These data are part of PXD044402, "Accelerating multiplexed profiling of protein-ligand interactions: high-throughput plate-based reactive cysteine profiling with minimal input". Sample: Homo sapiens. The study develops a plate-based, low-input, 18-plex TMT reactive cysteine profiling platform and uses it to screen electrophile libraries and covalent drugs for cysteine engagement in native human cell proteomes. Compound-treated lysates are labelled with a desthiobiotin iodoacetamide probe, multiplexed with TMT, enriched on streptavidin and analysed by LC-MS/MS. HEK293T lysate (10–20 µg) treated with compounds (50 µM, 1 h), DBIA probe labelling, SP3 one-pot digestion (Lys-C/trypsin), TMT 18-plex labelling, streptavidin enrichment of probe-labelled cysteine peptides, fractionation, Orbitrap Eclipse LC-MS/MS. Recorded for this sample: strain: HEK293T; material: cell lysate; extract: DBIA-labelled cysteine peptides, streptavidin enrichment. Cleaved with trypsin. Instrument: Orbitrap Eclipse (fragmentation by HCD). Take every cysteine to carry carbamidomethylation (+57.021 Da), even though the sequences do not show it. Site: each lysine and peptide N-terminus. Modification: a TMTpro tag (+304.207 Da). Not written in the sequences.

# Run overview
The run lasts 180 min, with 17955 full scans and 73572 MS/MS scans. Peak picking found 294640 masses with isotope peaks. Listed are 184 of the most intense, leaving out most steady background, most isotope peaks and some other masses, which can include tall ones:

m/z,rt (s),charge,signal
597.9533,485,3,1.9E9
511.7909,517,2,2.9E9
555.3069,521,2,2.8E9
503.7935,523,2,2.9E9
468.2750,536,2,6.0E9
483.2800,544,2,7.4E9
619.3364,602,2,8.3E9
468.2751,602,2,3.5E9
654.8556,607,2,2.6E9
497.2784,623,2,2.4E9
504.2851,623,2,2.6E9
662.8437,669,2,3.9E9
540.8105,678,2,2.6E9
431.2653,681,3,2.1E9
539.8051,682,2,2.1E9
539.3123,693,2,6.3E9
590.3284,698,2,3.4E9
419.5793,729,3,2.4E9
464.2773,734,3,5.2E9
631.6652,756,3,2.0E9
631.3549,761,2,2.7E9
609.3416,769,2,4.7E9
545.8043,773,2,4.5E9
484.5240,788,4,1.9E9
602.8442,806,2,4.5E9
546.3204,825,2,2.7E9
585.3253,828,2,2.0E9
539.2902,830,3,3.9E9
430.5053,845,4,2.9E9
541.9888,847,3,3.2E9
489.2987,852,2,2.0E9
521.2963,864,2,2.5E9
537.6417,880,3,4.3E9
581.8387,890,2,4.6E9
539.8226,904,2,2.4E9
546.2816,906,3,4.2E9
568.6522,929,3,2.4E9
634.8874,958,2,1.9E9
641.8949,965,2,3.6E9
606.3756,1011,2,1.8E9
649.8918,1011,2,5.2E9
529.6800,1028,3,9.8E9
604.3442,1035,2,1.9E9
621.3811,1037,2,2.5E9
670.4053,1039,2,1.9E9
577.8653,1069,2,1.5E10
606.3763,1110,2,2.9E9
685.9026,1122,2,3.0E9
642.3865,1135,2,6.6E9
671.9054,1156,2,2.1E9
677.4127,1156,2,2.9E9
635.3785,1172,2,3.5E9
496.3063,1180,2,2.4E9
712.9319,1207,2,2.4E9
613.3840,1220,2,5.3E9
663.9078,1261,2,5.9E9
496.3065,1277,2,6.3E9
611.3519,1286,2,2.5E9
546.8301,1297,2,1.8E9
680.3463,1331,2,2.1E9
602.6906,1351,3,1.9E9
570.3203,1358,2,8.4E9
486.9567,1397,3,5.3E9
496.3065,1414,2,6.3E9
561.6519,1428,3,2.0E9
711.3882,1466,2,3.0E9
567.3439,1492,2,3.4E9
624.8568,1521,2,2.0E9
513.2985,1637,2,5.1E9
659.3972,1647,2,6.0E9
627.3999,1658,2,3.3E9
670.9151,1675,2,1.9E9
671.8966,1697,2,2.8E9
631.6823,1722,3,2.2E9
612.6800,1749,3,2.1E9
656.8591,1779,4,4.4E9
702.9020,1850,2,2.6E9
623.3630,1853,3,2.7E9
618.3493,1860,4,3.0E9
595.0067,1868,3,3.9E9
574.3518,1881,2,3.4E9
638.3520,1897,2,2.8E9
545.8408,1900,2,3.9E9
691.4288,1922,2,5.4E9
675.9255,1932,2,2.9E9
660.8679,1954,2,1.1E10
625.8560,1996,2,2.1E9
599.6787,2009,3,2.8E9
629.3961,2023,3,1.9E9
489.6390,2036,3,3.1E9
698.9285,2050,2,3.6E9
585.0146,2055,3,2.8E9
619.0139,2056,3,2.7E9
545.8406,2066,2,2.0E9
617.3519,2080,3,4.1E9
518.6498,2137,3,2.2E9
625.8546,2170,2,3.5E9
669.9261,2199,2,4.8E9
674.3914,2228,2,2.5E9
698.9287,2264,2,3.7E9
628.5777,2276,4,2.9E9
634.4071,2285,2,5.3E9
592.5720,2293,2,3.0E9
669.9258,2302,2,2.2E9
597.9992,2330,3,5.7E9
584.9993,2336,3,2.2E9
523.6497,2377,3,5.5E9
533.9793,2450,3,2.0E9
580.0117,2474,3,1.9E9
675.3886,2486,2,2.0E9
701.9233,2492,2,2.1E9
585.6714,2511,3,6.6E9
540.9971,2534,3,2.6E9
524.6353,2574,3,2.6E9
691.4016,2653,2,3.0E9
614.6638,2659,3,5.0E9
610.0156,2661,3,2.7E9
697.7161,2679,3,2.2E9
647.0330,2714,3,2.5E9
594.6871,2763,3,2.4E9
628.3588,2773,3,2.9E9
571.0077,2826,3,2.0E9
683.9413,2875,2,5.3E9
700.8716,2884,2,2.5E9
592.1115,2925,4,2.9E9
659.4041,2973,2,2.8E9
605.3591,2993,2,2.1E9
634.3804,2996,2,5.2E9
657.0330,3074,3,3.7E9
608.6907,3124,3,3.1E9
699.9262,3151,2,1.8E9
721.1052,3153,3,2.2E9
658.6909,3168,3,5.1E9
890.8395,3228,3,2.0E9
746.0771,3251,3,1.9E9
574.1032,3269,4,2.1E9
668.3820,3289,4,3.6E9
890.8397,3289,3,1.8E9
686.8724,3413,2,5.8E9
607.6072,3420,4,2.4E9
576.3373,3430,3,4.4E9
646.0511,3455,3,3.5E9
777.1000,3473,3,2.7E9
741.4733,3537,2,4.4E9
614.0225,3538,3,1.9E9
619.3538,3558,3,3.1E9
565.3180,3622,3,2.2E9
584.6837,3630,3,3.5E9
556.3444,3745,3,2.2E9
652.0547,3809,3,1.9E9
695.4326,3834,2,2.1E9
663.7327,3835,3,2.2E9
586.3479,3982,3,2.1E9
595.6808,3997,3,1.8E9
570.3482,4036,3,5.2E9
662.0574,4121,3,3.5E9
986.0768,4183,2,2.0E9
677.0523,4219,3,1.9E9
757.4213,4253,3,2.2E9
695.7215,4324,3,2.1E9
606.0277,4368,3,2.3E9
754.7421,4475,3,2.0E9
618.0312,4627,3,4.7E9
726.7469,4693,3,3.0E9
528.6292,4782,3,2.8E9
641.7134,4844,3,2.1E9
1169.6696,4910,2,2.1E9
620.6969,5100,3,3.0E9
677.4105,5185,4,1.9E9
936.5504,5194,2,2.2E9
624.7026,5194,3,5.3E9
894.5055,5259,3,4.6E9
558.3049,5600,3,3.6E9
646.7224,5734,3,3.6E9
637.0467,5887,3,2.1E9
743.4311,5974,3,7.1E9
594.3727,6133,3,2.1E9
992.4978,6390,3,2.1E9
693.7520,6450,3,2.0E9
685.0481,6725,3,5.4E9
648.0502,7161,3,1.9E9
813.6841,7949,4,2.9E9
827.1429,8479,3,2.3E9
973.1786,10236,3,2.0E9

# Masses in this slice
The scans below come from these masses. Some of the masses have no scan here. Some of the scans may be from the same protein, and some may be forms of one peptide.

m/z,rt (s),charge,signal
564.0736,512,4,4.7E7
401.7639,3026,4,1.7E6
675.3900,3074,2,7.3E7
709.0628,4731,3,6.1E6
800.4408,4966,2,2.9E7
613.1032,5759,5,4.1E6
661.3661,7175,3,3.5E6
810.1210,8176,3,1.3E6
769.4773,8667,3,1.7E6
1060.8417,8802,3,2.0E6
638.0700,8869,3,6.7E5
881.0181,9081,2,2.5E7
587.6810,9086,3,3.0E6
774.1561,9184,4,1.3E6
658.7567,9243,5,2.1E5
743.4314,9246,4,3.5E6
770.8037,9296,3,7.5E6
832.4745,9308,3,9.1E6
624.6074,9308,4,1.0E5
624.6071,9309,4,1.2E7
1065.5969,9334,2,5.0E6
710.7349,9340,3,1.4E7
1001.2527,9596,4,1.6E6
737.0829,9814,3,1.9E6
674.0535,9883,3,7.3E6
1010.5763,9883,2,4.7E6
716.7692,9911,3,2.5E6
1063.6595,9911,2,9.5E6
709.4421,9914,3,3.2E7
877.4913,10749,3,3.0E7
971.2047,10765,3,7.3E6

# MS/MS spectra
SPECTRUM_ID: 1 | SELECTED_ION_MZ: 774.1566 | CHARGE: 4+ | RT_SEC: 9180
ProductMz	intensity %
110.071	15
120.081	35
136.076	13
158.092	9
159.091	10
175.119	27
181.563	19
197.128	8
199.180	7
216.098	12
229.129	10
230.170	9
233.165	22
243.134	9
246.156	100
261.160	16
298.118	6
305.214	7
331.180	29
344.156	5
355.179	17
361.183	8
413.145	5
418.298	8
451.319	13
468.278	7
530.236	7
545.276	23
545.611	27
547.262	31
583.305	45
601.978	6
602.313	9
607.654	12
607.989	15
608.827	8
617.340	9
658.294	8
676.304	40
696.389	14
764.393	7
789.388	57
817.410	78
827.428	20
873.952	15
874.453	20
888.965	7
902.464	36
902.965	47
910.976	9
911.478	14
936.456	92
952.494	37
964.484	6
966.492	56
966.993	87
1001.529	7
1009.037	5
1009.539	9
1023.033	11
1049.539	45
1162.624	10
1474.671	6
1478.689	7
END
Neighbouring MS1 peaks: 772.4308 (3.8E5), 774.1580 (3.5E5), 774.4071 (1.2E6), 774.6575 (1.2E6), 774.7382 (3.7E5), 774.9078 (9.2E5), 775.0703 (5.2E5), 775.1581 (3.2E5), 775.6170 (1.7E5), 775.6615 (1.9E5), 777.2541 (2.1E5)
Possible peptides: {"YDIMHLRPMGDLGQLLFLEWDAR": 0.99}
Protein: NADH dehydrogenase [ubiquinone] 1 alpha subcomplex subunit 9, mitochondrial (NDUFA9, Q16795)
Marked peaks:
110.07 → imm. H
120.08 → imm. F
136.08 → imm. Y
158.09 → y1-NH3
159.09 → imm. W
175.12 → y1
229.13 → y2-NH3
233.17 → int LF-CO
243.13 → int LE
246.16 → y2
261.16 → int LF
305.21 → tag ion
344.16 → y3-NH3
361.18 → y3
468.28 → b1
530.24 → y4-NH3
545.28 → b11+++
545.61 → b11+++ iso1
547.26 → y4
583.31 → b2
601.98 → b13+++
602.31 → b13+++ iso1
608.83 → b7-NH3++
617.34 → b7++
658.29 → y5-H2O
676.30 → y5
696.39 → b3
789.39 → y6
817.41 → b11++
827.43 → b4
873.95 → b12++
874.45 → b12++ iso1
902.46 → b13++
902.97 → b13++ iso1
936.46 → y7
964.48 → b5
966.49 → b14++
966.99 → b14++ iso1
1023.03 → b15++
1049.54 → y8
1162.62 → y9

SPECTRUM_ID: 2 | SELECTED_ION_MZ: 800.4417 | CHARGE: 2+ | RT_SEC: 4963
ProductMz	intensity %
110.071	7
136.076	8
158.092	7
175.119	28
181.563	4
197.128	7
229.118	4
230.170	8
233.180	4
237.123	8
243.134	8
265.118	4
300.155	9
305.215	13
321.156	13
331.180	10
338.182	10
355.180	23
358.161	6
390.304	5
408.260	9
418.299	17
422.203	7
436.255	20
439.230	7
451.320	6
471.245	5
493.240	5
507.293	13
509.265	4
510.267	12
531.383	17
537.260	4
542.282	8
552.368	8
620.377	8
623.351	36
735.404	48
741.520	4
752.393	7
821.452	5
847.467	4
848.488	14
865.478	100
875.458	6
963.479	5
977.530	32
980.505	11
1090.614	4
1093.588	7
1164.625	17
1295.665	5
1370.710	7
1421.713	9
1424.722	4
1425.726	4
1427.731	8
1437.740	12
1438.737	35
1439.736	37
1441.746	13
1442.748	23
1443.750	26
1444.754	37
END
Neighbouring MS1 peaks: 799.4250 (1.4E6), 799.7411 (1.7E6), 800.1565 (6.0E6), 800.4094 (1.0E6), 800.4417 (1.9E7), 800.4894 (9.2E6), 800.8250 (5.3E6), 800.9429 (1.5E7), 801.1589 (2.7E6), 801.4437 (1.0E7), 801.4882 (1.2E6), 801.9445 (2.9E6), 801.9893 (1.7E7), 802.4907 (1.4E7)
Possible peptides: {"MALDIEIATYR": 0.99}
Protein: Vimentin (VIM, P08670) (or a close relative)
Marked peaks:
136.08 → imm. Y
158.09 → y1-NH3
175.12 → y1
229.12 → int LD
237.12 → int TY-CO
243.13 → int IE
265.12 → int TY
300.16 → int ALD
305.22 → tag ion
321.16 → y2-NH3
338.18 → y2
358.16 → int DIE
408.26 → a1
422.20 → y3-NH3
436.26 → b1
439.23 → y3
471.25 → int LDIE
493.24 → y4-NH3
507.29 → b2
510.27 → y4
620.38 → b3
623.35 → y5
735.40 → b4
752.39 → y6
847.47 → y7-H2O
848.49 → b5
865.48 → y7
963.48 → y8-NH3
977.53 → b6
980.51 → y8
1090.61 → b7
1093.59 → y9
1164.63 → y10

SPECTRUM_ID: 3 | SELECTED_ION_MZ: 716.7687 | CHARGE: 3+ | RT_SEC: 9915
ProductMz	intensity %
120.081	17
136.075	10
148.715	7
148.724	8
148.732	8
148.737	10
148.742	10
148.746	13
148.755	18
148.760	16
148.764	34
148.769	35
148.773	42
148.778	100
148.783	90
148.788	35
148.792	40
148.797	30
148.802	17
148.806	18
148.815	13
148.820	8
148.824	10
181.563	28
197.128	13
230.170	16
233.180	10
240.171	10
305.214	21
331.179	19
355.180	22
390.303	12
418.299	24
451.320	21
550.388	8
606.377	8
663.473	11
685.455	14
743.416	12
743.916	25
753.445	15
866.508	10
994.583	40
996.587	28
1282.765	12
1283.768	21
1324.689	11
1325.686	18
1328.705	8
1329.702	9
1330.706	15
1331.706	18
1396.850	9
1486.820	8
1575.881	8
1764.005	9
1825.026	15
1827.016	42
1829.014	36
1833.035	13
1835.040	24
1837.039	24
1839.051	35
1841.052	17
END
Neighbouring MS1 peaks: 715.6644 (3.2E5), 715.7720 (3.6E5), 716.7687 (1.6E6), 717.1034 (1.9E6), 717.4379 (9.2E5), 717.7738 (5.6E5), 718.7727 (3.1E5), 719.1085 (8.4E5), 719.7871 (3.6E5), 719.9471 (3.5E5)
Possible peptides: {"LTSFIGAIAIGDLVK with a sodium ion in place of a proton (+21.982 Da); the site is not settled": 0.40, "another sequence or form": 0.60}
Protein: T-complex protein 1 subunit beta (CCT2, P78371), if the peptide is right
Marked peaks:
120.08 → imm. F
305.21 → tag ion
390.30 → a1
418.30 → b1
451.32 → y1
550.39 → y2
606.38 → b3
663.47 → y3
753.45 → b4
994.58 → b7
1282.77 → y10

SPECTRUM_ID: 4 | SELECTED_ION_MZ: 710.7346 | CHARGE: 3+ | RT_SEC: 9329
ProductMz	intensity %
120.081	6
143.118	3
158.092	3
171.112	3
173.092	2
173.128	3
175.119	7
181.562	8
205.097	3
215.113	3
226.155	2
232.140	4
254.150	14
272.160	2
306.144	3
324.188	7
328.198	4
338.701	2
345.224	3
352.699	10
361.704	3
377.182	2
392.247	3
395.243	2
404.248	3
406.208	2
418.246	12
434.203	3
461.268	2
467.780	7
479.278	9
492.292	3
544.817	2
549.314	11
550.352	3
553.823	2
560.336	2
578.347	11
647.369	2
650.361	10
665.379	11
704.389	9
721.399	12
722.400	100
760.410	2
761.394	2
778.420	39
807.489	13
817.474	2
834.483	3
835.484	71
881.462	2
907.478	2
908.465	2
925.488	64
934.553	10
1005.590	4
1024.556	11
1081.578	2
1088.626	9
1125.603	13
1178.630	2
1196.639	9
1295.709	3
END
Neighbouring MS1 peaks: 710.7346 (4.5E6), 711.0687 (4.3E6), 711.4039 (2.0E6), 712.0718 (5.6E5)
Possible peptides: {"SSVSGIVATVFGATGFLGR": 0.99}
Protein: NADH dehydrogenase [ubiquinone] 1 alpha subcomplex subunit 9, mitochondrial (NDUFA9, Q16795)
Marked peaks:
120.08 → imm. F
143.12 → int GI-CO
158.09 → y1-NH3
171.11 → int GI
173.09 → int AT
175.12 → y1
205.10 → int FG
215.11 → y2-NH3
232.14 → y2
254.15 → int VAT-H2O
272.16 → int VAT
306.14 → int TGF
328.20 → y3-NH3
345.22 → y3
377.18 → int FGAT
392.25 → b1
461.27 → b2-H2O
479.28 → b2
492.29 → y4
549.31 → y5
550.35 → a3
560.34 → b3-H2O
578.35 → b3
647.37 → b4-H2O
650.36 → y6
665.38 → b4
704.39 → b5-H2O
721.40 → y7
722.40 → b5
760.41 → y8-H2O
761.39 → y8-NH3
778.42 → y8
807.49 → a6
817.47 → b6-H2O
835.48 → b6
907.48 → y9-H2O
908.47 → y9-NH3
925.49 → y9
934.55 → b7
1005.59 → b8
1024.56 → y10
1088.63 → b9-H2O
1125.60 → y11
1178.63 → y12-H2O
1196.64 → y12
1295.71 → y13

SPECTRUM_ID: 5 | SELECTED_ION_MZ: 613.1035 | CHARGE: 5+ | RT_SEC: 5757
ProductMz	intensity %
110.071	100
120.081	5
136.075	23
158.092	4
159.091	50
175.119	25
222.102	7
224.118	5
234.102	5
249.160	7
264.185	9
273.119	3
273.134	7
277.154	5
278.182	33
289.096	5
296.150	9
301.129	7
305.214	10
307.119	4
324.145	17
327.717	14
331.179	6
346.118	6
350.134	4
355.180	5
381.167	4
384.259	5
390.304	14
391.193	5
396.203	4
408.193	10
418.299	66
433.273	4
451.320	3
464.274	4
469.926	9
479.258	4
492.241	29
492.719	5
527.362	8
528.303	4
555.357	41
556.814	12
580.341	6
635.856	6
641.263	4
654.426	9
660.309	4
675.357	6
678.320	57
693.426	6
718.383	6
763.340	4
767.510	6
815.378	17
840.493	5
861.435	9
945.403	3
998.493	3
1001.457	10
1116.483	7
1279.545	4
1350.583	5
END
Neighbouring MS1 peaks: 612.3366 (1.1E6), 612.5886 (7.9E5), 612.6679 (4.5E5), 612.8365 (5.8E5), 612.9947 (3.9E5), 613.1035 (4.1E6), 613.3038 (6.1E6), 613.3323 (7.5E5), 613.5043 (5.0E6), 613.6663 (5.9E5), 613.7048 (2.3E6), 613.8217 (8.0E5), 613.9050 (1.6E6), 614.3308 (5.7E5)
Possible peptides: {"LHVLCQGWHYLAYDWHWTTDR": 0.99}
Protein: Elongator complex protein 1 (ELP1, O95163)
Marked peaks:
110.07 → imm. H
136.08 → imm. Y
158.09 → y1-NH3
159.09 → imm. W
175.12 → y1
249.16 → int YL-CO
273.12 → y2-NH3
273.13 → int HY-CO
277.15 → int YL
278.18 → b2++
289.10 → int CQ
296.15 → int WH-CO
301.13 → int HY
305.21 → tag ion
324.15 → int WH
327.72 → b3++
346.12 → int CQG
350.13 → int AYD
381.17 → int GWH
384.26 → b4++
390.30 → a1
391.19 → y3
408.19 → y6++
418.30 → b1
464.27 → b5++
479.26 → b9+++
492.24 → y4
492.72 → y7-NH3++
527.36 → a2
528.30 → b6++
555.36 → b2
556.81 → b7++
654.43 → b3
660.31 → y5-H2O
678.32 → y5
718.38 → b9++
767.51 → b4
815.38 → y6
1001.46 → y7
1116.48 → y8
1279.55 → y9
1350.58 → y10

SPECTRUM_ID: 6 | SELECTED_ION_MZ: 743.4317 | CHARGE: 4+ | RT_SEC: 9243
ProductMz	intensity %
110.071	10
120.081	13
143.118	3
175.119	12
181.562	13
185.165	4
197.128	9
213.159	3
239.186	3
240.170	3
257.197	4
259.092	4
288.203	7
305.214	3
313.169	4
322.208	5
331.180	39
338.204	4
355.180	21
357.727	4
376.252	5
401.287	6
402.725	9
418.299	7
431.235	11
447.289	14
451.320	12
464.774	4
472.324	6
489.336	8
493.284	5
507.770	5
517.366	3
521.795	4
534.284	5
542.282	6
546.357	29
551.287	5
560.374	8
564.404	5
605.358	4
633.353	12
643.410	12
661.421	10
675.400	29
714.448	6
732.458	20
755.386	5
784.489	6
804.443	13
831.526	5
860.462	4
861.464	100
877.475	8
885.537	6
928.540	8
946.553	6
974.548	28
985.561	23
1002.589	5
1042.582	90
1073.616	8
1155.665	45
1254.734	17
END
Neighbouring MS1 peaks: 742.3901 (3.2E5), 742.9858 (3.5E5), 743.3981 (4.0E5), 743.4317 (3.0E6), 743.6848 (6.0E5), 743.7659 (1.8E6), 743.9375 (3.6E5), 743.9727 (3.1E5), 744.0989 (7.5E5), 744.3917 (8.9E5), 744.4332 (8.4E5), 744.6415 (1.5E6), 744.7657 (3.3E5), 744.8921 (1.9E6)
Possible peptides: {"LAATAVGGGFFLLQLANHTGYIK": 0.99}
Protein: FUN14 domain-containing protein 2 (FUNDC2, Q9BWH2)
Marked peaks:
110.07 → imm. H
120.08 → imm. F
305.21 → tag ion
418.30 → b1
451.32 → y1
489.34 → b2
560.37 → b3
564.40 → y2
643.41 → b4-H2O
661.42 → b4
714.45 → b5-H2O
732.46 → b5
784.49 → y4
831.53 → b6
885.54 → y5
1002.59 → b9

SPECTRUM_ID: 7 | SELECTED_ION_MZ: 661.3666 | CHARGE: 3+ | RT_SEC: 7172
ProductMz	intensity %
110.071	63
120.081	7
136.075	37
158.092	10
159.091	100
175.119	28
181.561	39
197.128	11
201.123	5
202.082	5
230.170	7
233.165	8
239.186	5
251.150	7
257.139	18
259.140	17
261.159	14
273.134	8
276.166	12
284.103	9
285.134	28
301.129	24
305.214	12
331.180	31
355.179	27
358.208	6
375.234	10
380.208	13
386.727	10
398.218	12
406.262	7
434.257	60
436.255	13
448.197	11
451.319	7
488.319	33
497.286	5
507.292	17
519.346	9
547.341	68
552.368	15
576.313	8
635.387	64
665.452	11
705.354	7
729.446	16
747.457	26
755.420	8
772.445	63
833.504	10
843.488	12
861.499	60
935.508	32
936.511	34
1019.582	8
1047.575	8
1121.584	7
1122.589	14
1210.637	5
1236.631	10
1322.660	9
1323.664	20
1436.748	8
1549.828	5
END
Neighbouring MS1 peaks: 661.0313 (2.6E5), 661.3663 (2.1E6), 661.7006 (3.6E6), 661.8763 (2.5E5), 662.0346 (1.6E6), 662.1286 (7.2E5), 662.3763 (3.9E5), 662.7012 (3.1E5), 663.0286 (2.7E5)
Possible peptides: {"ELLSNWYHFLVTR": 0.99}
Protein: Nuclear pore complex protein Nup85 (NUP85, Q9BW27)
Marked peaks:
110.07 → imm. H
120.08 → imm. F
136.08 → imm. Y
158.09 → y1-NH3
159.09 → imm. W
175.12 → y1
201.12 → int LS
202.08 → int SN
233.17 → int FL-CO
257.14 → int HF-CO
259.14 → y2-NH3
261.16 → int FL
273.13 → int NW-CO
276.17 → y2
285.13 → int HF
301.13 → int NW
305.21 → tag ion
358.21 → y3-NH3
375.23 → y3
386.73 → y6++
398.22 → int HFL
406.26 → a1
434.26 → b1
448.20 → int YHF
488.32 → y4
497.29 → int HFLV
519.35 → a2
547.34 → b2
635.39 → y5
729.45 → b4-H2O
747.46 → b4
755.42 → y6-NH3
772.45 → y6
833.50 → a5
843.49 → b5-H2O
861.50 → b5
935.51 → y7
936.51 → y7 iso1
1019.58 → a6
1047.58 → b6
1121.58 → y8
1210.64 → b7
1322.66 → y10

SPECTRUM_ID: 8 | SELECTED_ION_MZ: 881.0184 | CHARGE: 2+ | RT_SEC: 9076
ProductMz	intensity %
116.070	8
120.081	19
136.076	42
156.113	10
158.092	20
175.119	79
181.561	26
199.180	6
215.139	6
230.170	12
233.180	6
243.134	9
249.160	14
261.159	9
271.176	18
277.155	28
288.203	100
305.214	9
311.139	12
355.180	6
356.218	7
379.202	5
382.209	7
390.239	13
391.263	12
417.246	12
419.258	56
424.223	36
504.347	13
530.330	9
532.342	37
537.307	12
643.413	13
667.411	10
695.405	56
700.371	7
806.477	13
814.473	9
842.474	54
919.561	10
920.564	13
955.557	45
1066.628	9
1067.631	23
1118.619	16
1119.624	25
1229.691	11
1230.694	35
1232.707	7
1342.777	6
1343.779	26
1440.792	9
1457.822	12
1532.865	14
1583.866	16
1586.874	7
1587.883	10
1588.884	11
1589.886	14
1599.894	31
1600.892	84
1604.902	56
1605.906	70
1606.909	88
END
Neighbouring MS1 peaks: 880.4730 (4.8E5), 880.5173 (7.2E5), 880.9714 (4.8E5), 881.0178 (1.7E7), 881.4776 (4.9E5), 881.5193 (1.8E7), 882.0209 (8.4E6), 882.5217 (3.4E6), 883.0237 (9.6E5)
Possible peptides: {"NLYFLYLIELR": 0.99}
Protein: ERO1-like protein alpha (ERO1A, Q96HE7) (or a close relative)
Marked peaks:
120.08 → imm. F
136.08 → imm. Y
158.09 → y1-NH3
175.12 → y1
215.14 → int IE-CO
243.13 → int IE
249.16 → int LY-CO
261.16 → int FL
271.18 → y2-NH3
277.16 → int LY
288.20 → y2
305.21 → tag ion
311.14 → int YF
356.22 → int LIE
390.24 → int LYL
391.26 → a1
417.25 → y3
419.26 → b1
424.22 → int LYF
504.35 → a2
530.33 → y4
532.34 → b2
537.31 → int LYFL
643.41 → y5
667.41 → a3
695.41 → b3
806.48 → y6
814.47 → a4
842.47 → b4
919.56 → y7
955.56 → b5
1066.63 → y8
1118.62 → b6
1229.69 → y9
1342.78 → y10

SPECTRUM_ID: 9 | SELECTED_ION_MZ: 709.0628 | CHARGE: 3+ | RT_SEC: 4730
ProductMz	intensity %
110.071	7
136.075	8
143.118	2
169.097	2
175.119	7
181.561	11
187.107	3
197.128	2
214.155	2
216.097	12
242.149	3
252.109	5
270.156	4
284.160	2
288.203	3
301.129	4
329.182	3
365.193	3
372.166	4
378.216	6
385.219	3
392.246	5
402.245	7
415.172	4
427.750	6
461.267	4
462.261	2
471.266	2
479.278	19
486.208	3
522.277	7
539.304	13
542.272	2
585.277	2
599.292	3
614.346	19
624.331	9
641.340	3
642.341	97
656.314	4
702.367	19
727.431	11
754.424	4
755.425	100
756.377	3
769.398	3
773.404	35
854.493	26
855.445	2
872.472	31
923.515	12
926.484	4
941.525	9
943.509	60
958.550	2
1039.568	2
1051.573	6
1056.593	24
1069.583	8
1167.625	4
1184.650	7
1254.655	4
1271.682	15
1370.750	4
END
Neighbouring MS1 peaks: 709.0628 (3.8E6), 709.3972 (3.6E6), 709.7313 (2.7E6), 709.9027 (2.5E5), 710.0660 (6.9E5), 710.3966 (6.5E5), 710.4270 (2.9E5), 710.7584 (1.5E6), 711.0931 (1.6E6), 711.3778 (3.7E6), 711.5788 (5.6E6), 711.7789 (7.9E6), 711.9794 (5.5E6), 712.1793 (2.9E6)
Possible peptides: {"SSYIVSQIAVAYHNIR": 0.99}
Protein: Cell division cycle protein 23 homolog (CDC23, Q9UJX2)
Marked peaks:
110.07 → imm. H
136.08 → imm. Y
169.10 → int VS-H2O
175.12 → y1
187.11 → int VS
214.16 → int QI-CO
216.10 → int SQ
242.15 → int QI
252.11 → int HN
270.16 → y4++
288.20 → y2
301.13 → int YH
329.18 → int SQI
365.19 → int HNI
372.17 → int AYH
385.22 → y3-NH3
392.25 → b1
402.25 → y3
415.17 → int YHN
461.27 → b2-H2O
479.28 → b2
486.21 → int AYHN
522.28 → y4-NH3
539.30 → y4
614.35 → a3
624.33 → b3-H2O
642.34 → b3
702.37 → y5
727.43 → a4
755.43 → b4
756.38 → y6-NH3
773.40 → y6
854.49 → b5
855.45 → y7-NH3
872.47 → y7
923.52 → b6-H2O
926.48 → y8-NH3
941.53 → b6
943.51 → y8
1039.57 → y9-NH3
1051.57 → b7-H2O
1056.59 → y9
1069.58 → b7
1167.63 → y10-NH3
1184.65 → y10
1254.66 → y11-NH3
1271.68 → y11
1370.75 → y12

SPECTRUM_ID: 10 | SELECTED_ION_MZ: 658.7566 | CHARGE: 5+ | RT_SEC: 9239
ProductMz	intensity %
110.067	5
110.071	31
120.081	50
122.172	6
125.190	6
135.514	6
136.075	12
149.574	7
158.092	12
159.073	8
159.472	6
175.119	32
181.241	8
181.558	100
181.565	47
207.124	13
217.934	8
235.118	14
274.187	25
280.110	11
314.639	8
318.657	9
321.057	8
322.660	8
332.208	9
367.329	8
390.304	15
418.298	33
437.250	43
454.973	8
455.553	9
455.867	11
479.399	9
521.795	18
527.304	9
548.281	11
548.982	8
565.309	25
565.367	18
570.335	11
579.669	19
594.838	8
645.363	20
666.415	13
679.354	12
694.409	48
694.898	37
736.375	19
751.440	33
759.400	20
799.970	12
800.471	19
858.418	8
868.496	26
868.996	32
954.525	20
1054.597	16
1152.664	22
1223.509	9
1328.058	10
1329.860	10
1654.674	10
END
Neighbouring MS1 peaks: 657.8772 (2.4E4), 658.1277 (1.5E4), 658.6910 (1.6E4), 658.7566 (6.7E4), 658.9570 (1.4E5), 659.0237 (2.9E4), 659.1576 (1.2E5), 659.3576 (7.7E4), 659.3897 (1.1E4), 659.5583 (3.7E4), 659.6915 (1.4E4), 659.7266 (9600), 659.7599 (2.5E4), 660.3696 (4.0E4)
Possible peptides: {"LFEPYVVHVLPHLLLCFGDGNQYVR": 0.99}
Protein: Stalled ribosome sensor GCN1 (GCN1, Q92616)
Marked peaks:
110.07 → imm. H
120.08 → imm. F
136.08 → imm. Y
158.09 → y1-NH3
175.12 → y1
207.12 → int PH-CO
235.12 → int PH
274.19 → y2
390.30 → a1
418.30 → b1
437.25 → y3
548.28 → y4-NH3
565.31 → y4
565.37 → b2
645.36 → b8++
666.42 → a3
679.35 → y5
694.41 → b3
694.90 → b9++
736.38 → y6
751.44 → b10++
799.97 → b11++
800.47 → b11++ iso1
868.50 → b12++
869.00 → b12++ iso1
954.53 → b5
1152.66 → b7

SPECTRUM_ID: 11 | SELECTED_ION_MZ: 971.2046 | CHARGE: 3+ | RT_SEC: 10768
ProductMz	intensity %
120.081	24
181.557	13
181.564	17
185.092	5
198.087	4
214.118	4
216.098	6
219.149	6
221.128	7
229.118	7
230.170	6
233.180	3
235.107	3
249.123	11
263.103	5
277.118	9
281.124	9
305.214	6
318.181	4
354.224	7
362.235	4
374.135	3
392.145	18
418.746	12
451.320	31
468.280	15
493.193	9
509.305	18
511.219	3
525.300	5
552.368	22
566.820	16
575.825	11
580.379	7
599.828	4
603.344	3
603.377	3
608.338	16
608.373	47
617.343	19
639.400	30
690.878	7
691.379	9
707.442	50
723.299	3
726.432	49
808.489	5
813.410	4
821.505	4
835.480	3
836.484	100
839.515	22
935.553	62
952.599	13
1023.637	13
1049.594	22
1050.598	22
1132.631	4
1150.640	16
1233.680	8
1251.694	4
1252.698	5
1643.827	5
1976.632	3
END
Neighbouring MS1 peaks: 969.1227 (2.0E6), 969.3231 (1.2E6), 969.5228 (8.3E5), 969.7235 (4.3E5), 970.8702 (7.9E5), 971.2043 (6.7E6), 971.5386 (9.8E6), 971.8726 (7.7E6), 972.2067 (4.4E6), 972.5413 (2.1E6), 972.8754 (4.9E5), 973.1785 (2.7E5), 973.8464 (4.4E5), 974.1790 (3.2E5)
Possible peptides: {"GFVVEVNTTFEDFVAIISSTK": 0.99}
Protein: Pre-mRNA-processing factor 40 homolog A (PRPF40A, O75400)
Marked peaks:
120.08 → imm. F
198.09 → int NT-H2O
214.12 → int VN
216.10 → int NT
221.13 → int TF-CO
229.12 → int VE
235.11 → int DF-CO
249.12 → int TF
263.10 → int DF
277.12 → int FE
305.21 → tag ion
318.18 → int FVA
362.24 → b1
374.14 → int FED-H2O
392.15 → int FED
451.32 → y1
493.19 → int TFED
509.31 → b2
552.37 → y2
580.38 → a3
608.37 → b3
639.40 → y3
707.44 → b4
726.43 → y4
808.49 → a5
821.51 → y5-H2O
836.48 → b5
839.52 → y5
935.55 → b6
952.60 → y6
1023.64 → y7
1049.59 → b7
1050.60 → b7 iso1
1132.63 → b8-H2O
1150.64 → b8
1233.68 → b9-H2O
1251.69 → b9
1252.70 → b9 iso1

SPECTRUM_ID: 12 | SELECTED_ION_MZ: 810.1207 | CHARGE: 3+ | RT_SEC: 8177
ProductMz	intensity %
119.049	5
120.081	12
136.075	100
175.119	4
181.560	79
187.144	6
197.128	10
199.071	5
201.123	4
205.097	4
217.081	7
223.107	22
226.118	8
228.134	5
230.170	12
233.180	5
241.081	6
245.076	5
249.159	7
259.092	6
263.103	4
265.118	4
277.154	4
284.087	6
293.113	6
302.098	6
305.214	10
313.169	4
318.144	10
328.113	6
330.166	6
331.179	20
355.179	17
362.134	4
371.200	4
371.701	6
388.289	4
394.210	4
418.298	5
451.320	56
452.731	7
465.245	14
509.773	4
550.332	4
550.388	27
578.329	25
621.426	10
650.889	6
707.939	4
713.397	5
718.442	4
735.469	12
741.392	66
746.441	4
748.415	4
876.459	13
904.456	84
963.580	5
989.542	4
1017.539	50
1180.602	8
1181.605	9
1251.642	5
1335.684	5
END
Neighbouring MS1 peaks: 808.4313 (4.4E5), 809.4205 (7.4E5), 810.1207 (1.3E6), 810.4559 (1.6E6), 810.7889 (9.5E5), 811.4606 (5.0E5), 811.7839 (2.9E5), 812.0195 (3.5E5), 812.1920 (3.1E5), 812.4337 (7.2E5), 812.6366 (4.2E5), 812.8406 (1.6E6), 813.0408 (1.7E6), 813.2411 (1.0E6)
Possible peptides: {"CLYYLYATLDLNAVK": 0.99}
Protein: Sister chromatid cohesion protein PDS5 homolog B (PDS5B, Q9NTI5)
Marked peaks:
136.08 → imm. Y
228.13 → int LN
249.16 → int LY-CO
277.15 → int LY
305.21 → tag ion
330.17 → int TLD
451.32 → y1
465.25 → b1
550.33 → a2
550.39 → y2
578.33 → b2
621.43 → y3
713.40 → a3
718.44 → y4-NH3
735.47 → y4
741.39 → b3
876.46 → a4
904.46 → b4
963.58 → y6
989.54 → a5
1017.54 → b5
1180.60 → b6
1181.61 → b6 iso1
1251.64 → b7

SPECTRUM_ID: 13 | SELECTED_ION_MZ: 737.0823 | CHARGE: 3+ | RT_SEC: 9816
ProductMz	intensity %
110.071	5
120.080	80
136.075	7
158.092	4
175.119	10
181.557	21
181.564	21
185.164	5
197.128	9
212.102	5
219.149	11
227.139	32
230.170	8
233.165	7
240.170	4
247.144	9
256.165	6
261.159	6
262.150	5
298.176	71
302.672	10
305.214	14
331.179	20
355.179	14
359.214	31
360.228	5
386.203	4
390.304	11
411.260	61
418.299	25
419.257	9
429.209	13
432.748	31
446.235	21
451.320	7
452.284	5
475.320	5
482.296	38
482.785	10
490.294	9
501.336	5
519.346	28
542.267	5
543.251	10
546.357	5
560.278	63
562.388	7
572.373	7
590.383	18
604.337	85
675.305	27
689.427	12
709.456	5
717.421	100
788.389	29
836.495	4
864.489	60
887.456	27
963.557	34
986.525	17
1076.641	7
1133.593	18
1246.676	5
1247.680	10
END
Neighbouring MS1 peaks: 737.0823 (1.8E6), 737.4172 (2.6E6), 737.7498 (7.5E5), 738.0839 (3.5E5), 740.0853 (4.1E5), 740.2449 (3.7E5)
Possible peptides: {"NANIFVIFVVLDNPSSR": 0.99}
Protein: Midasin (MDN1, Q9NU22)
Marked peaks:
120.08 → imm. F
158.09 → y1-NH3
175.12 → y1
212.10 → int NP
219.15 → int FV-CO
233.17 → int IF-CO
247.14 → int FV
261.16 → int IF
262.15 → y2
305.21 → tag ion
360.23 → int IFV
419.26 → b1
429.21 → y4-NH3
446.24 → y4
490.29 → b2
542.27 → y5-H2O
543.25 → y5-NH3
560.28 → y5
604.34 → b3
675.31 → y6
689.43 → a4
717.42 → b4
788.39 → y7
836.50 → a5
864.49 → b5
887.46 → y8
963.56 → b6
986.53 → y9
1076.64 → b7
1133.59 → y10
1246.68 → y11

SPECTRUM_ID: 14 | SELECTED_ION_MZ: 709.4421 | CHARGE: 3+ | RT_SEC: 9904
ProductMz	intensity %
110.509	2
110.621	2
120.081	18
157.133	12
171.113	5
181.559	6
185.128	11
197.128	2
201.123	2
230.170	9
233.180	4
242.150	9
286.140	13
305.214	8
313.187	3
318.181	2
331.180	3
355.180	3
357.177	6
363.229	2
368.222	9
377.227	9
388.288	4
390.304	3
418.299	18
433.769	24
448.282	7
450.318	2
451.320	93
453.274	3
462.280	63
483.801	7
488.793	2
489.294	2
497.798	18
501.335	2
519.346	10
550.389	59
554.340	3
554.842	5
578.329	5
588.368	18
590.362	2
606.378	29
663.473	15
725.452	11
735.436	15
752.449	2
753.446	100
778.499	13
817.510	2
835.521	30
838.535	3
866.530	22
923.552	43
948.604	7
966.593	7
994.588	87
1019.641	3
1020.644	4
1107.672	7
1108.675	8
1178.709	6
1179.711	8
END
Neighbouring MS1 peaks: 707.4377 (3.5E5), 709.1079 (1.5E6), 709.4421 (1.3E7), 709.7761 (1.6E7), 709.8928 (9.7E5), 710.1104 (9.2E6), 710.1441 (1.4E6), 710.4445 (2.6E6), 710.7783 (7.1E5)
Possible peptides: {"LTSFIGAIAIGDLVK": 0.99}
Protein: T-complex protein 1 subunit beta (CCT2, P78371)
Marked peaks:
120.08 → imm. F
157.13 → int AI-CO
171.11 → int IG
185.13 → int AI
242.15 → int IGA
286.14 → int IGD
305.21 → tag ion
313.19 → int GAIA
318.18 → int FIG
357.18 → int AIGD
390.30 → a1
418.30 → b1
451.32 → y1
501.34 → b2-H2O
519.35 → b2
550.39 → y2
588.37 → b3-H2O
606.38 → b3
663.47 → y3
725.45 → a4
735.44 → b4-H2O
753.45 → b4
778.50 → y4
817.51 → y5-H2O
835.52 → y5
838.54 → a5
866.53 → b5
923.55 → b6
948.60 → y6
966.59 → a7
994.59 → b7
1019.64 → y7
1020.64 → y7 iso1
1107.67 → b8
1108.68 → b8 iso1
1178.71 → b9
1179.71 → b9 iso1

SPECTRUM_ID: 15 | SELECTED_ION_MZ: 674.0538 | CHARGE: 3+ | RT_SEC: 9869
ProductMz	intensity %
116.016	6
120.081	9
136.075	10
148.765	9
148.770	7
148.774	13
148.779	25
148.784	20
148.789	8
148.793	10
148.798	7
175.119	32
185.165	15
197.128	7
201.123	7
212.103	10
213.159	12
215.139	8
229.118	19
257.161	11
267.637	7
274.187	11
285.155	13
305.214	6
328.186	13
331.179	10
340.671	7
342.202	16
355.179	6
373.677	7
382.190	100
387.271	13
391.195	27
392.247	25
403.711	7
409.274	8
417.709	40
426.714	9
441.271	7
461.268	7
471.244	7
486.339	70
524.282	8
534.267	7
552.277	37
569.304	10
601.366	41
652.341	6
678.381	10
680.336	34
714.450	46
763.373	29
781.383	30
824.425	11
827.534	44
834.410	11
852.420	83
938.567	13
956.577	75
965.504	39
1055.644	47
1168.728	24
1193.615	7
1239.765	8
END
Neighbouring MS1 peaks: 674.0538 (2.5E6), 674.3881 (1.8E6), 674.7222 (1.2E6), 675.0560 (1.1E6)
Possible peptides: {"SCQTALVEILDVIVR": 0.99}
Protein: Isoleucine--tRNA ligase, mitochondrial (IARS2, Q9NSE4)
Marked peaks:
175.12 → y1
185.17 → int LV-CO
201.12 → int VE-CO
213.16 → int LV
229.12 → int VE
257.16 → y2-NH3
274.19 → y2
305.21 → tag ion
328.19 → int LDV
342.20 → int LVE
387.27 → y3
392.25 → b1
441.27 → int ILDV
471.24 → int EILD
486.34 → y4
524.28 → a2
534.27 → b2-H2O
552.28 → b2
601.37 → y5
652.34 → a3
680.34 → b3
714.45 → y6
763.37 → b4-H2O
781.38 → b4
824.43 → a5
827.53 → y7
834.41 → b5-H2O
852.42 → b5
938.57 → y8-H2O
956.58 → y8
965.50 → b6
1055.64 → y9
1168.73 → y10
1193.62 → b8
1239.77 → y11

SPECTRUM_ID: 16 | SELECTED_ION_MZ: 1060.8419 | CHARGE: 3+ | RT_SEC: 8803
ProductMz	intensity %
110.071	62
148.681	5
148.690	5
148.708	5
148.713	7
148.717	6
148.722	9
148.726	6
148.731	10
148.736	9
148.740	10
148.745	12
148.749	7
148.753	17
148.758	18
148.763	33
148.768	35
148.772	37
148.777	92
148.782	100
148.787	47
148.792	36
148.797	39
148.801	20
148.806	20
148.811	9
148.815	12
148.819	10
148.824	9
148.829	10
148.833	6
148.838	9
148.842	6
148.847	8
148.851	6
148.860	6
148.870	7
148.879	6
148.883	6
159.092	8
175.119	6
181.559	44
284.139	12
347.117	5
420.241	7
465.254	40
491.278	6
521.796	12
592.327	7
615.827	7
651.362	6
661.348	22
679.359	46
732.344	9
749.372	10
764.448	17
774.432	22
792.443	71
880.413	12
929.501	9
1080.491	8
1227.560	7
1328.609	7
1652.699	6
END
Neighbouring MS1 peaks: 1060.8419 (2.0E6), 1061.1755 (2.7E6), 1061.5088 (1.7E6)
Possible peptides: {"DATSIHLMGIWCYTFAEMPWYQR": 0.99}
Protein: Regulator of microtubule dynamics protein 1 (RMDN1, Q96DB5)
Marked peaks:
110.07 → imm. H
159.09 → imm. W
175.12 → y1
420.24 → b1
465.25 → b6++
491.28 → b2
521.80 → b7++
592.33 → b3
615.83 → b9++
651.36 → a4
661.35 → b4-H2O
679.36 → b4
732.34 → y5-NH3
749.37 → y5
764.45 → a5
774.43 → b5-H2O
792.44 → b5
880.41 → y6
929.50 → b6
1080.49 → y8
1227.56 → y9
1328.61 → y10

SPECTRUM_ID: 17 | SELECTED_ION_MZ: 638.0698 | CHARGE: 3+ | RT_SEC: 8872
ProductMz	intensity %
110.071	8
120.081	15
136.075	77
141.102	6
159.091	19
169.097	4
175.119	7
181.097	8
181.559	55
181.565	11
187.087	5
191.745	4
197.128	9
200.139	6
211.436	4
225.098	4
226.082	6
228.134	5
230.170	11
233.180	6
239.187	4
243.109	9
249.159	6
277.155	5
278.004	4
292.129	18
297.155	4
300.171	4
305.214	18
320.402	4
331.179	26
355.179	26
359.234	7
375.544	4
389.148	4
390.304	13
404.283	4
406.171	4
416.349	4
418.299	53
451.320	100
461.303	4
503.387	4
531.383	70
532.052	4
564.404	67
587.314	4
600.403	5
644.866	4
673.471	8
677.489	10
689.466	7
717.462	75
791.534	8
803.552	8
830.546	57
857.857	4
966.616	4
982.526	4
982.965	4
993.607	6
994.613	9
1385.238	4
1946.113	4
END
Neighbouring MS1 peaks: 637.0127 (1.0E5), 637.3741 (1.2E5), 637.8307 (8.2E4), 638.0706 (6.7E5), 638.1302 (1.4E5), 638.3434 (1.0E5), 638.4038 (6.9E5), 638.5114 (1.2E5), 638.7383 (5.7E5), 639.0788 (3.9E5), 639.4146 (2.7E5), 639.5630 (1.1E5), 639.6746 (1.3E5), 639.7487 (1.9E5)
Possible peptides: {"LIWLYQNLIK": 0.99}
Protein: Ubiquitin-protein ligase E3C (UBE3C, Q15386)
Marked peaks:
136.08 → imm. Y
159.09 → imm. W
200.14 → int NL-CO
228.13 → int NL
243.11 → int QN
249.16 → int LY-CO
277.16 → int LY
292.13 → int YQ
300.17 → int IW
305.21 → tag ion
390.30 → a1
406.17 → int YQN
418.30 → b1
451.32 → y1
503.39 → a2
531.38 → b2
564.40 → y2
677.49 → y3
689.47 → a3
717.46 → b3
791.53 → y4
830.55 → b4
993.61 → b5

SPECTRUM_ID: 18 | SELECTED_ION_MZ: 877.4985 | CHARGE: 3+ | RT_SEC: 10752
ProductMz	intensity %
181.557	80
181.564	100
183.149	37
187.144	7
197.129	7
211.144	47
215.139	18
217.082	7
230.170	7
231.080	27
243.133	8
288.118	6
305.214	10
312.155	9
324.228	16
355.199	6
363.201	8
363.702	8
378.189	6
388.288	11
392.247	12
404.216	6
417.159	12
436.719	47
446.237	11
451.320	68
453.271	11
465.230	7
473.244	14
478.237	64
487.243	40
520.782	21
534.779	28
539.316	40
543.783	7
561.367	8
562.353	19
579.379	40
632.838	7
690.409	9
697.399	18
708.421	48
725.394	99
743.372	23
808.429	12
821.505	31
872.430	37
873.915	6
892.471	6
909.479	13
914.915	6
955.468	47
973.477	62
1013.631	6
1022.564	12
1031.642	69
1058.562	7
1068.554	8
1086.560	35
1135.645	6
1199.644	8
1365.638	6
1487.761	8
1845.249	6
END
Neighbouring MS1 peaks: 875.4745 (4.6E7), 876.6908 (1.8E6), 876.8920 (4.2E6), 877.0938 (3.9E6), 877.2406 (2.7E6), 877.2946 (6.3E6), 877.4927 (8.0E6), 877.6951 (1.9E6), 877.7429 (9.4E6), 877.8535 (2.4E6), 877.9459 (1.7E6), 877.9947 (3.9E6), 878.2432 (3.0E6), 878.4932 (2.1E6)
Possible peptides: {"SFWM[Oxidation]TLLTDALPLLEQK": 0.99}
Protein: Nuclear pore complex protein Nup85 (NUP85, Q9BW27)
Marked peaks:
183.15 → int LP-CO
187.14 → int TL-CO
197.13 → int TL-H2O
211.14 → int LP
215.14 → int TL
217.08 → int TD
243.13 → int LE
288.12 → int TDA
305.21 → tag ion
324.23 → int LPL
392.25 → b1
451.32 → y1
453.27 → int PLLE
539.32 → b2
561.37 → y2-H2O
562.35 → y2-NH3
579.38 → y2
690.41 → y3-H2O
697.40 → a3
708.42 → y3
725.39 → b3
808.43 → b4-CH4SO
821.51 → y4
872.43 → b4
909.48 → b5-CH4SO
955.47 → b5-H2O
973.48 → b5
1013.63 → y6-H2O
1022.56 → b6-CH4SO
1031.64 → y6
1058.56 → a6
1068.55 → b6-H2O
1086.56 → b6
1135.65 → b7-CH4SO
1199.64 → b7

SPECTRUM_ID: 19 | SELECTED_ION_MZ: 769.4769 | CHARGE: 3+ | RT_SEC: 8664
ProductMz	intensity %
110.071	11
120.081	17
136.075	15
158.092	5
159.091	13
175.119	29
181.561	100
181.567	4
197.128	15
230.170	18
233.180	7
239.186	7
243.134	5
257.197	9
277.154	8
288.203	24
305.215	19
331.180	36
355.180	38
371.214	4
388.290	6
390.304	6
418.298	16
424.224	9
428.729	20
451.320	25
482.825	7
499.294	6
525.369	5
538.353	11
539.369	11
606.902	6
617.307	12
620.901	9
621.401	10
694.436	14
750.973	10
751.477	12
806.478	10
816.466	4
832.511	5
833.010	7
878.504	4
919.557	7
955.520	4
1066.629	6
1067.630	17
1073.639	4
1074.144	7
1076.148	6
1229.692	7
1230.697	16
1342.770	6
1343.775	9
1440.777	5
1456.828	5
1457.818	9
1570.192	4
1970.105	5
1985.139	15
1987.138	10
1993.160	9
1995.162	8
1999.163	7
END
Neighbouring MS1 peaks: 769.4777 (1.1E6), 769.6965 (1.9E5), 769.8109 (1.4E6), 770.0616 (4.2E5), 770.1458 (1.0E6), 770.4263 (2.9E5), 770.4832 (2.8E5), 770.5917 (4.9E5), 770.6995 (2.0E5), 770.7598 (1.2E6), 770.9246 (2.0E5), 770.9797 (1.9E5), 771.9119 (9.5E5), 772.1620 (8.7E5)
Against scan 8, this peptide measures about 545.39 Da heavier. Recurring here: scan 8's y1, y2, y6, y7, y8, y9 and y10.
Possible peptides: {"LKNLYFLYLIELR": 0.99}
Protein: ERO1-like protein alpha (ERO1A, Q96HE7) (or a close relative)
Marked peaks:
120.08 → imm. F
136.08 → imm. Y
158.09 → y1-NH3
175.12 → y1
288.20 → y2
305.22 → tag ion
390.30 → a1
418.30 → b1
424.22 → int LYF
482.83 → b3++
539.37 → b4++
620.90 → b5++
621.40 → b5++ iso1
694.44 → b6++
750.97 → b7++
751.48 → b7++ iso1
806.48 → y6
832.51 → b8++
833.01 → b8++ iso1
919.56 → y7
1066.63 → y8
1229.69 → y9
1342.77 → y10
1343.78 → y10 iso1
1456.83 → y11

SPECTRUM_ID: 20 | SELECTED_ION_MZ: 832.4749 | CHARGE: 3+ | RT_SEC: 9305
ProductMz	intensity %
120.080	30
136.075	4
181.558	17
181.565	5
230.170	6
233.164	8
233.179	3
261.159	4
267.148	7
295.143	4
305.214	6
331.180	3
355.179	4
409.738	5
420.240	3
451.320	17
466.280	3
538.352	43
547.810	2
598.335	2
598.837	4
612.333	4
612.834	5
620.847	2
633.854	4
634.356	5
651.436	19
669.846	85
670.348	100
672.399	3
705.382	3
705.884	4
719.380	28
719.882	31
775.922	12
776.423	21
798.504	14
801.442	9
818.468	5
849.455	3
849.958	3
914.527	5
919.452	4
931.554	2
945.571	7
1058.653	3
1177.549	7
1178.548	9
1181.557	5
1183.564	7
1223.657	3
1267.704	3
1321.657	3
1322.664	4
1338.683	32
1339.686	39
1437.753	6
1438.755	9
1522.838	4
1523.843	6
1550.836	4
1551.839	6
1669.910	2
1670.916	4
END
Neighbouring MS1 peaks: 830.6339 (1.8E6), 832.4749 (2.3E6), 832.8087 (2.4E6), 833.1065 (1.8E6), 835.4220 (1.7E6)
Possible peptides: {"DRLEIYEDVLFFLSK": 0.99}
Protein: Pre-mRNA-processing factor 40 homolog A (PRPF40A, O75400)
Marked peaks:
120.08 → imm. F
136.08 → imm. Y
233.16 → int LF-CO
261.16 → int LF
267.15 → int FF-CO
295.14 → int FF
305.21 → tag ion
409.74 → b4++
420.24 → b1
451.32 → y1
466.28 → b5++
538.35 → y2
547.81 → b6++
612.33 → b7++
612.83 → b7++ iso1
651.44 → y3
669.85 → b8++
670.35 → b8++ iso1
672.40 → b3-NH3
719.38 → b9++
719.88 → b9++ iso1
775.92 → b10++
776.42 → b10++ iso1
798.50 → y4
801.44 → b4-NH3
818.47 → b4
849.46 → b11++
849.96 → b11++ iso1
914.53 → b5-NH3
931.55 → b5
945.57 → y5
1058.65 → y6
1223.66 → b7
1321.66 → b8-NH3
1322.66 → b8-NH3 iso1
1338.68 → b8
1339.69 → b8 iso1
1437.75 → b9
1438.76 → b9 iso1
1522.84 → a10
1523.84 → a10 iso1
1550.84 → b10
1551.84 → b10 iso1

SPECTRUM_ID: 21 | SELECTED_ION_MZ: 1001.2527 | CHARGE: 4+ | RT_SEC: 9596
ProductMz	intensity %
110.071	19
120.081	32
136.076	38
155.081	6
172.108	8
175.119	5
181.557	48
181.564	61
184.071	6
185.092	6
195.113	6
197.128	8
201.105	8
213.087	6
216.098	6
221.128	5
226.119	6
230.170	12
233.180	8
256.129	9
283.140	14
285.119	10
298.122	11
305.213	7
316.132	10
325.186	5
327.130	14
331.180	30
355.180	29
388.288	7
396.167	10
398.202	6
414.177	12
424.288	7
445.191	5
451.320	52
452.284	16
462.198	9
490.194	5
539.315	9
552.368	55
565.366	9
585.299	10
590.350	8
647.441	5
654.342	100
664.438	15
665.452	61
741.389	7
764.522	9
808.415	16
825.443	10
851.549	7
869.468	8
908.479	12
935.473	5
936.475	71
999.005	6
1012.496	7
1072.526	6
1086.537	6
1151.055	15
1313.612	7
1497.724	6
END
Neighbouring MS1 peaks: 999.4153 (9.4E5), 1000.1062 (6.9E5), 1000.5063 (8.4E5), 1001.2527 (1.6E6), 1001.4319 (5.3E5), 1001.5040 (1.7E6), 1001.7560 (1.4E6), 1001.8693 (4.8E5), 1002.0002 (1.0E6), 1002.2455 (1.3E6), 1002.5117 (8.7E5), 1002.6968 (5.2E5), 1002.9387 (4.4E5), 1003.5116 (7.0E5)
Possible peptides: {"FSDPGQPMSFVLEFHFEPNDYFTNSVLTK": 0.90}
Protein: Nucleosome assembly protein 1-like 4 (NAP1L4, Q99733)
Marked peaks:
110.07 → imm. H
120.08 → imm. F
136.08 → imm. Y
155.08 → int PG
185.09 → int DP-CO
213.09 → int DP
216.10 → int TN
226.12 → int QP
283.14 → int PGQ
298.12 → int PMS-H2O
305.21 → tag ion
316.13 → int PMS
327.13 → int PND
396.17 → int EFH-H2O
414.18 → int EFH
424.29 → a1
451.32 → y1
452.28 → b1
490.19 → int PNDY
539.32 → b2
552.37 → y2
647.44 → y3-H2O
654.34 → b3
665.45 → y3
764.52 → y4
808.42 → b5
851.55 → y5
908.48 → a6
936.48 → b6
1012.50 → b15++
1313.61 → b20++
1497.72 → b11

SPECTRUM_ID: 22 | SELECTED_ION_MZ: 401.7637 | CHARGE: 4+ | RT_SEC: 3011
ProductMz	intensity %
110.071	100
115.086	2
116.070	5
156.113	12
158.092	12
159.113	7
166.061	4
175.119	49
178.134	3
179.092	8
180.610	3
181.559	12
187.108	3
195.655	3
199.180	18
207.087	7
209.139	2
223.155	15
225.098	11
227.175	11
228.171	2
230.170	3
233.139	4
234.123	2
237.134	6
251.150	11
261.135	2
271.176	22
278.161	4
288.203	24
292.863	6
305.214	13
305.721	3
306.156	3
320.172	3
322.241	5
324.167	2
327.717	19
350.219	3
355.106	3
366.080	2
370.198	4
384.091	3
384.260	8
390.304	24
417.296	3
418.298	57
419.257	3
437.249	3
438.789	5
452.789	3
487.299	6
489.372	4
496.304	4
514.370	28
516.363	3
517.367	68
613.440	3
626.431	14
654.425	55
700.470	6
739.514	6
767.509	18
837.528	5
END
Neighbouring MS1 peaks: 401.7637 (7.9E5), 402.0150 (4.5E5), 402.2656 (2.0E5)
Possible peptides: {"IVHIHSVIILR": 0.99}
Protein: Lys-63-specific deubiquitinase BRCC36 (BRCC3, P46736)
Marked peaks:
110.07 → imm. H
158.09 → y1-NH3
159.11 → int SV-CO
175.12 → y1
187.11 → int SV
199.18 → int II-CO
207.09 → int HS-H2O
209.14 → int VH-CO
223.16 → int HI-CO
225.10 → int HS
227.18 → int II
237.13 → int VH
251.15 → int HI
271.18 → y2-NH3
288.20 → y2
305.21 → tag ion
306.16 → int HSV-H2O
324.17 → int HSV
327.72 → b3++
350.22 → int VHI
384.26 → b4++
390.30 → a1
418.30 → b1
437.25 → int IHSV
452.79 → b5++
487.30 → b6-H2O++
489.37 → a2
496.30 → b6++
514.37 → y4
517.37 → b2
613.44 → y5
626.43 → a3
654.43 → b3
700.47 → y6
739.51 → a4
767.51 → b4
837.53 → y7

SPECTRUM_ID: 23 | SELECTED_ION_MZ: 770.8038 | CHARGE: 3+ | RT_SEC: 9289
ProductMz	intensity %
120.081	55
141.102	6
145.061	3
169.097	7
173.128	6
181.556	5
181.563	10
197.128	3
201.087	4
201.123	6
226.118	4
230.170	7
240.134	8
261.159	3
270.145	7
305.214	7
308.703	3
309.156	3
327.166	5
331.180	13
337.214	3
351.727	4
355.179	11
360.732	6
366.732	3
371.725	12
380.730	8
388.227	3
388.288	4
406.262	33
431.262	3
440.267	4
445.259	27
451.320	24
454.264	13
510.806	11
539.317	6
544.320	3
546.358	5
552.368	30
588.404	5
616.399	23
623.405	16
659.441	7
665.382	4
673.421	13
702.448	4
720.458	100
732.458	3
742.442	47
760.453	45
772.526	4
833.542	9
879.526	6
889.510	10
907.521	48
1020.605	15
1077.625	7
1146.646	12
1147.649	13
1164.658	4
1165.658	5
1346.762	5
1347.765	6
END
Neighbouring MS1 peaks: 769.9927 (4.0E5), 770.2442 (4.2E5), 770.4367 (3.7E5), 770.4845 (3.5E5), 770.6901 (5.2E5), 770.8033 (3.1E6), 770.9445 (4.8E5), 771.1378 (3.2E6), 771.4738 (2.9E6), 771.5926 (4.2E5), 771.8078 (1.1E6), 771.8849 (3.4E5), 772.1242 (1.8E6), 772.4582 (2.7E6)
Possible peptides: {"TPIGSFLGSLSLLPATK": 0.99}
Protein: Acetyl-CoA acetyltransferase, mitochondrial (ACAT1, P24752)
Marked peaks:
120.08 → imm. F
141.10 → int PA-CO
145.06 → int GS
169.10 → int PA
173.13 → int SL-CO
201.12 → int SL
261.16 → int FL
270.15 → int PAT
305.21 → tag ion
351.73 → y4-H2O++
360.73 → y4++
406.26 → b1
451.32 → y1
552.37 → y2
588.40 → a3
616.40 → b3
623.41 → y3
673.42 → b4
702.45 → y11++
720.46 → y4
732.46 → a5
742.44 → b5-H2O
760.45 → b5
833.54 → y5
879.53 → a6
889.51 → b6-H2O
907.52 → b6
1020.61 → b7
1077.63 → b8
1146.65 → b9-H2O
1147.65 → b9-H2O iso1
1164.66 → b9
1165.66 → b9 iso1
1346.76 → b11-H2O
1347.77 → b11-H2O iso1

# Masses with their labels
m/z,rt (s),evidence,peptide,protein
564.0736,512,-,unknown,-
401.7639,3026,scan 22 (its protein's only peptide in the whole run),IVHIHSVIILR,BRCC3 (rests on one peptide)
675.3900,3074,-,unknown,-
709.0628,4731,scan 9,SSYIVSQIAVAYHNIR,CDC23
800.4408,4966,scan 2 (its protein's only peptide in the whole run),MALDIEIATYR,VIM (or a close relative) (rests on one peptide)
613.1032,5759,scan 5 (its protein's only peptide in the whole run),LHVLCQGWHYLAYDWHWTTDR,ELP1 (rests on one peptide)
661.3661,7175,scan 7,ELLSNWYHFLVTR,NUP85
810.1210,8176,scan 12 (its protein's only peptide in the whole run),CLYYLYATLDLNAVK,PDS5B (rests on one peptide)
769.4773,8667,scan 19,LKNLYFLYLIELR,ERO1A (or a close relative)
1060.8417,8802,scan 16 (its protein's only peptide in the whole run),DATSIHLMGIWCYTFAEMPWYQR,RMDN1 (rests on one peptide)
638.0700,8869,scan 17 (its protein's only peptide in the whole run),LIWLYQNLIK,UBE3C (rests on one peptide)
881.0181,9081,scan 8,NLYFLYLIELR,ERO1A (or a close relative)
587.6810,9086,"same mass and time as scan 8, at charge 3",NLYFLYLIELR,ERO1A (or a close relative)
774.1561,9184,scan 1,YDIMHLRPMGDLGQLLFLEWDAR,NDUFA9
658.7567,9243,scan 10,LFEPYVVHVLPHLLLCFGDGNQYVR,GCN1
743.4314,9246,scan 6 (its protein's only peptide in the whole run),LAATAVGGGFFLLQLANHTGYIK,FUNDC2 (rests on one peptide)
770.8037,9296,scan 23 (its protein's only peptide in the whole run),TPIGSFLGSLSLLPATK,ACAT1 (rests on one peptide)
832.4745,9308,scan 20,DRLEIYEDVLFFLSK,PRPF40A
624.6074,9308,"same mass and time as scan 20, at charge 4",DRLEIYEDVLFFLSK,PRPF40A
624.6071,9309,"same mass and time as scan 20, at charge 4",DRLEIYEDVLFFLSK,PRPF40A
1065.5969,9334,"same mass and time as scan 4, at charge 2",SSVSGIVATVFGATGFLGR,NDUFA9
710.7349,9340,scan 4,SSVSGIVATVFGATGFLGR,NDUFA9
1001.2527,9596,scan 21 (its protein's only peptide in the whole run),FSDPGQPMSFVLEFHFEPNDYFTNSVLTK,NAP1L4 (rests on one peptide)
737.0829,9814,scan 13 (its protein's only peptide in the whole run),NANIFVIFVVLDNPSSR,MDN1 (rests on one peptide)
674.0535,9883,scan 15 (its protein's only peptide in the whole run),SCQTALVEILDVIVR,IARS2 (rests on one peptide)
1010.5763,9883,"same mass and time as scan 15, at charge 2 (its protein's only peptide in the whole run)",SCQTALVEILDVIVR,IARS2 (rests on one peptide)
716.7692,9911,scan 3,"LTSFIGAIAIGDLVK plus a sodium ion in place of a proton (+21.982 Da), site not determined (only a guess)","CCT2, if the peptide is right"
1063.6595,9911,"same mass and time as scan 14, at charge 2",LTSFIGAIAIGDLVK,CCT2
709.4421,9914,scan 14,LTSFIGAIAIGDLVK,CCT2
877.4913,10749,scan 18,SFWM[Oxidation]TLLTDALPLLEQK,NUP85
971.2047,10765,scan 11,GFVVEVNTTFEDFVAIISSTK,PRPF40A

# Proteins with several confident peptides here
- Scans 1 and 4: 2 peptides of NADH dehydrogenase [ubiquinone] 1 alpha subcomplex subunit 9, mitochondrial (NDUFA9, Q16795). These scans cover residues 49-67 and 89-111 of its 377 residues.
- Scans 7 and 18: 2 peptides of Nuclear pore complex protein Nup85 (NUP85, Q9BW27). These scans cover residues 299-311 and 572-588 of its 656 residues.
- Scans 8 and 19: 2 peptides of ERO1-like protein alpha (ERO1A, Q96HE7). These scans cover residues 301-313 of its 468 residues. Each could also come from a close relative.
- Scans 11 and 20: 2 peptides of Pre-mRNA-processing factor 40 homolog A (PRPF40A, O75400). These scans cover residues 503-517 and 687-707 of its 957 residues.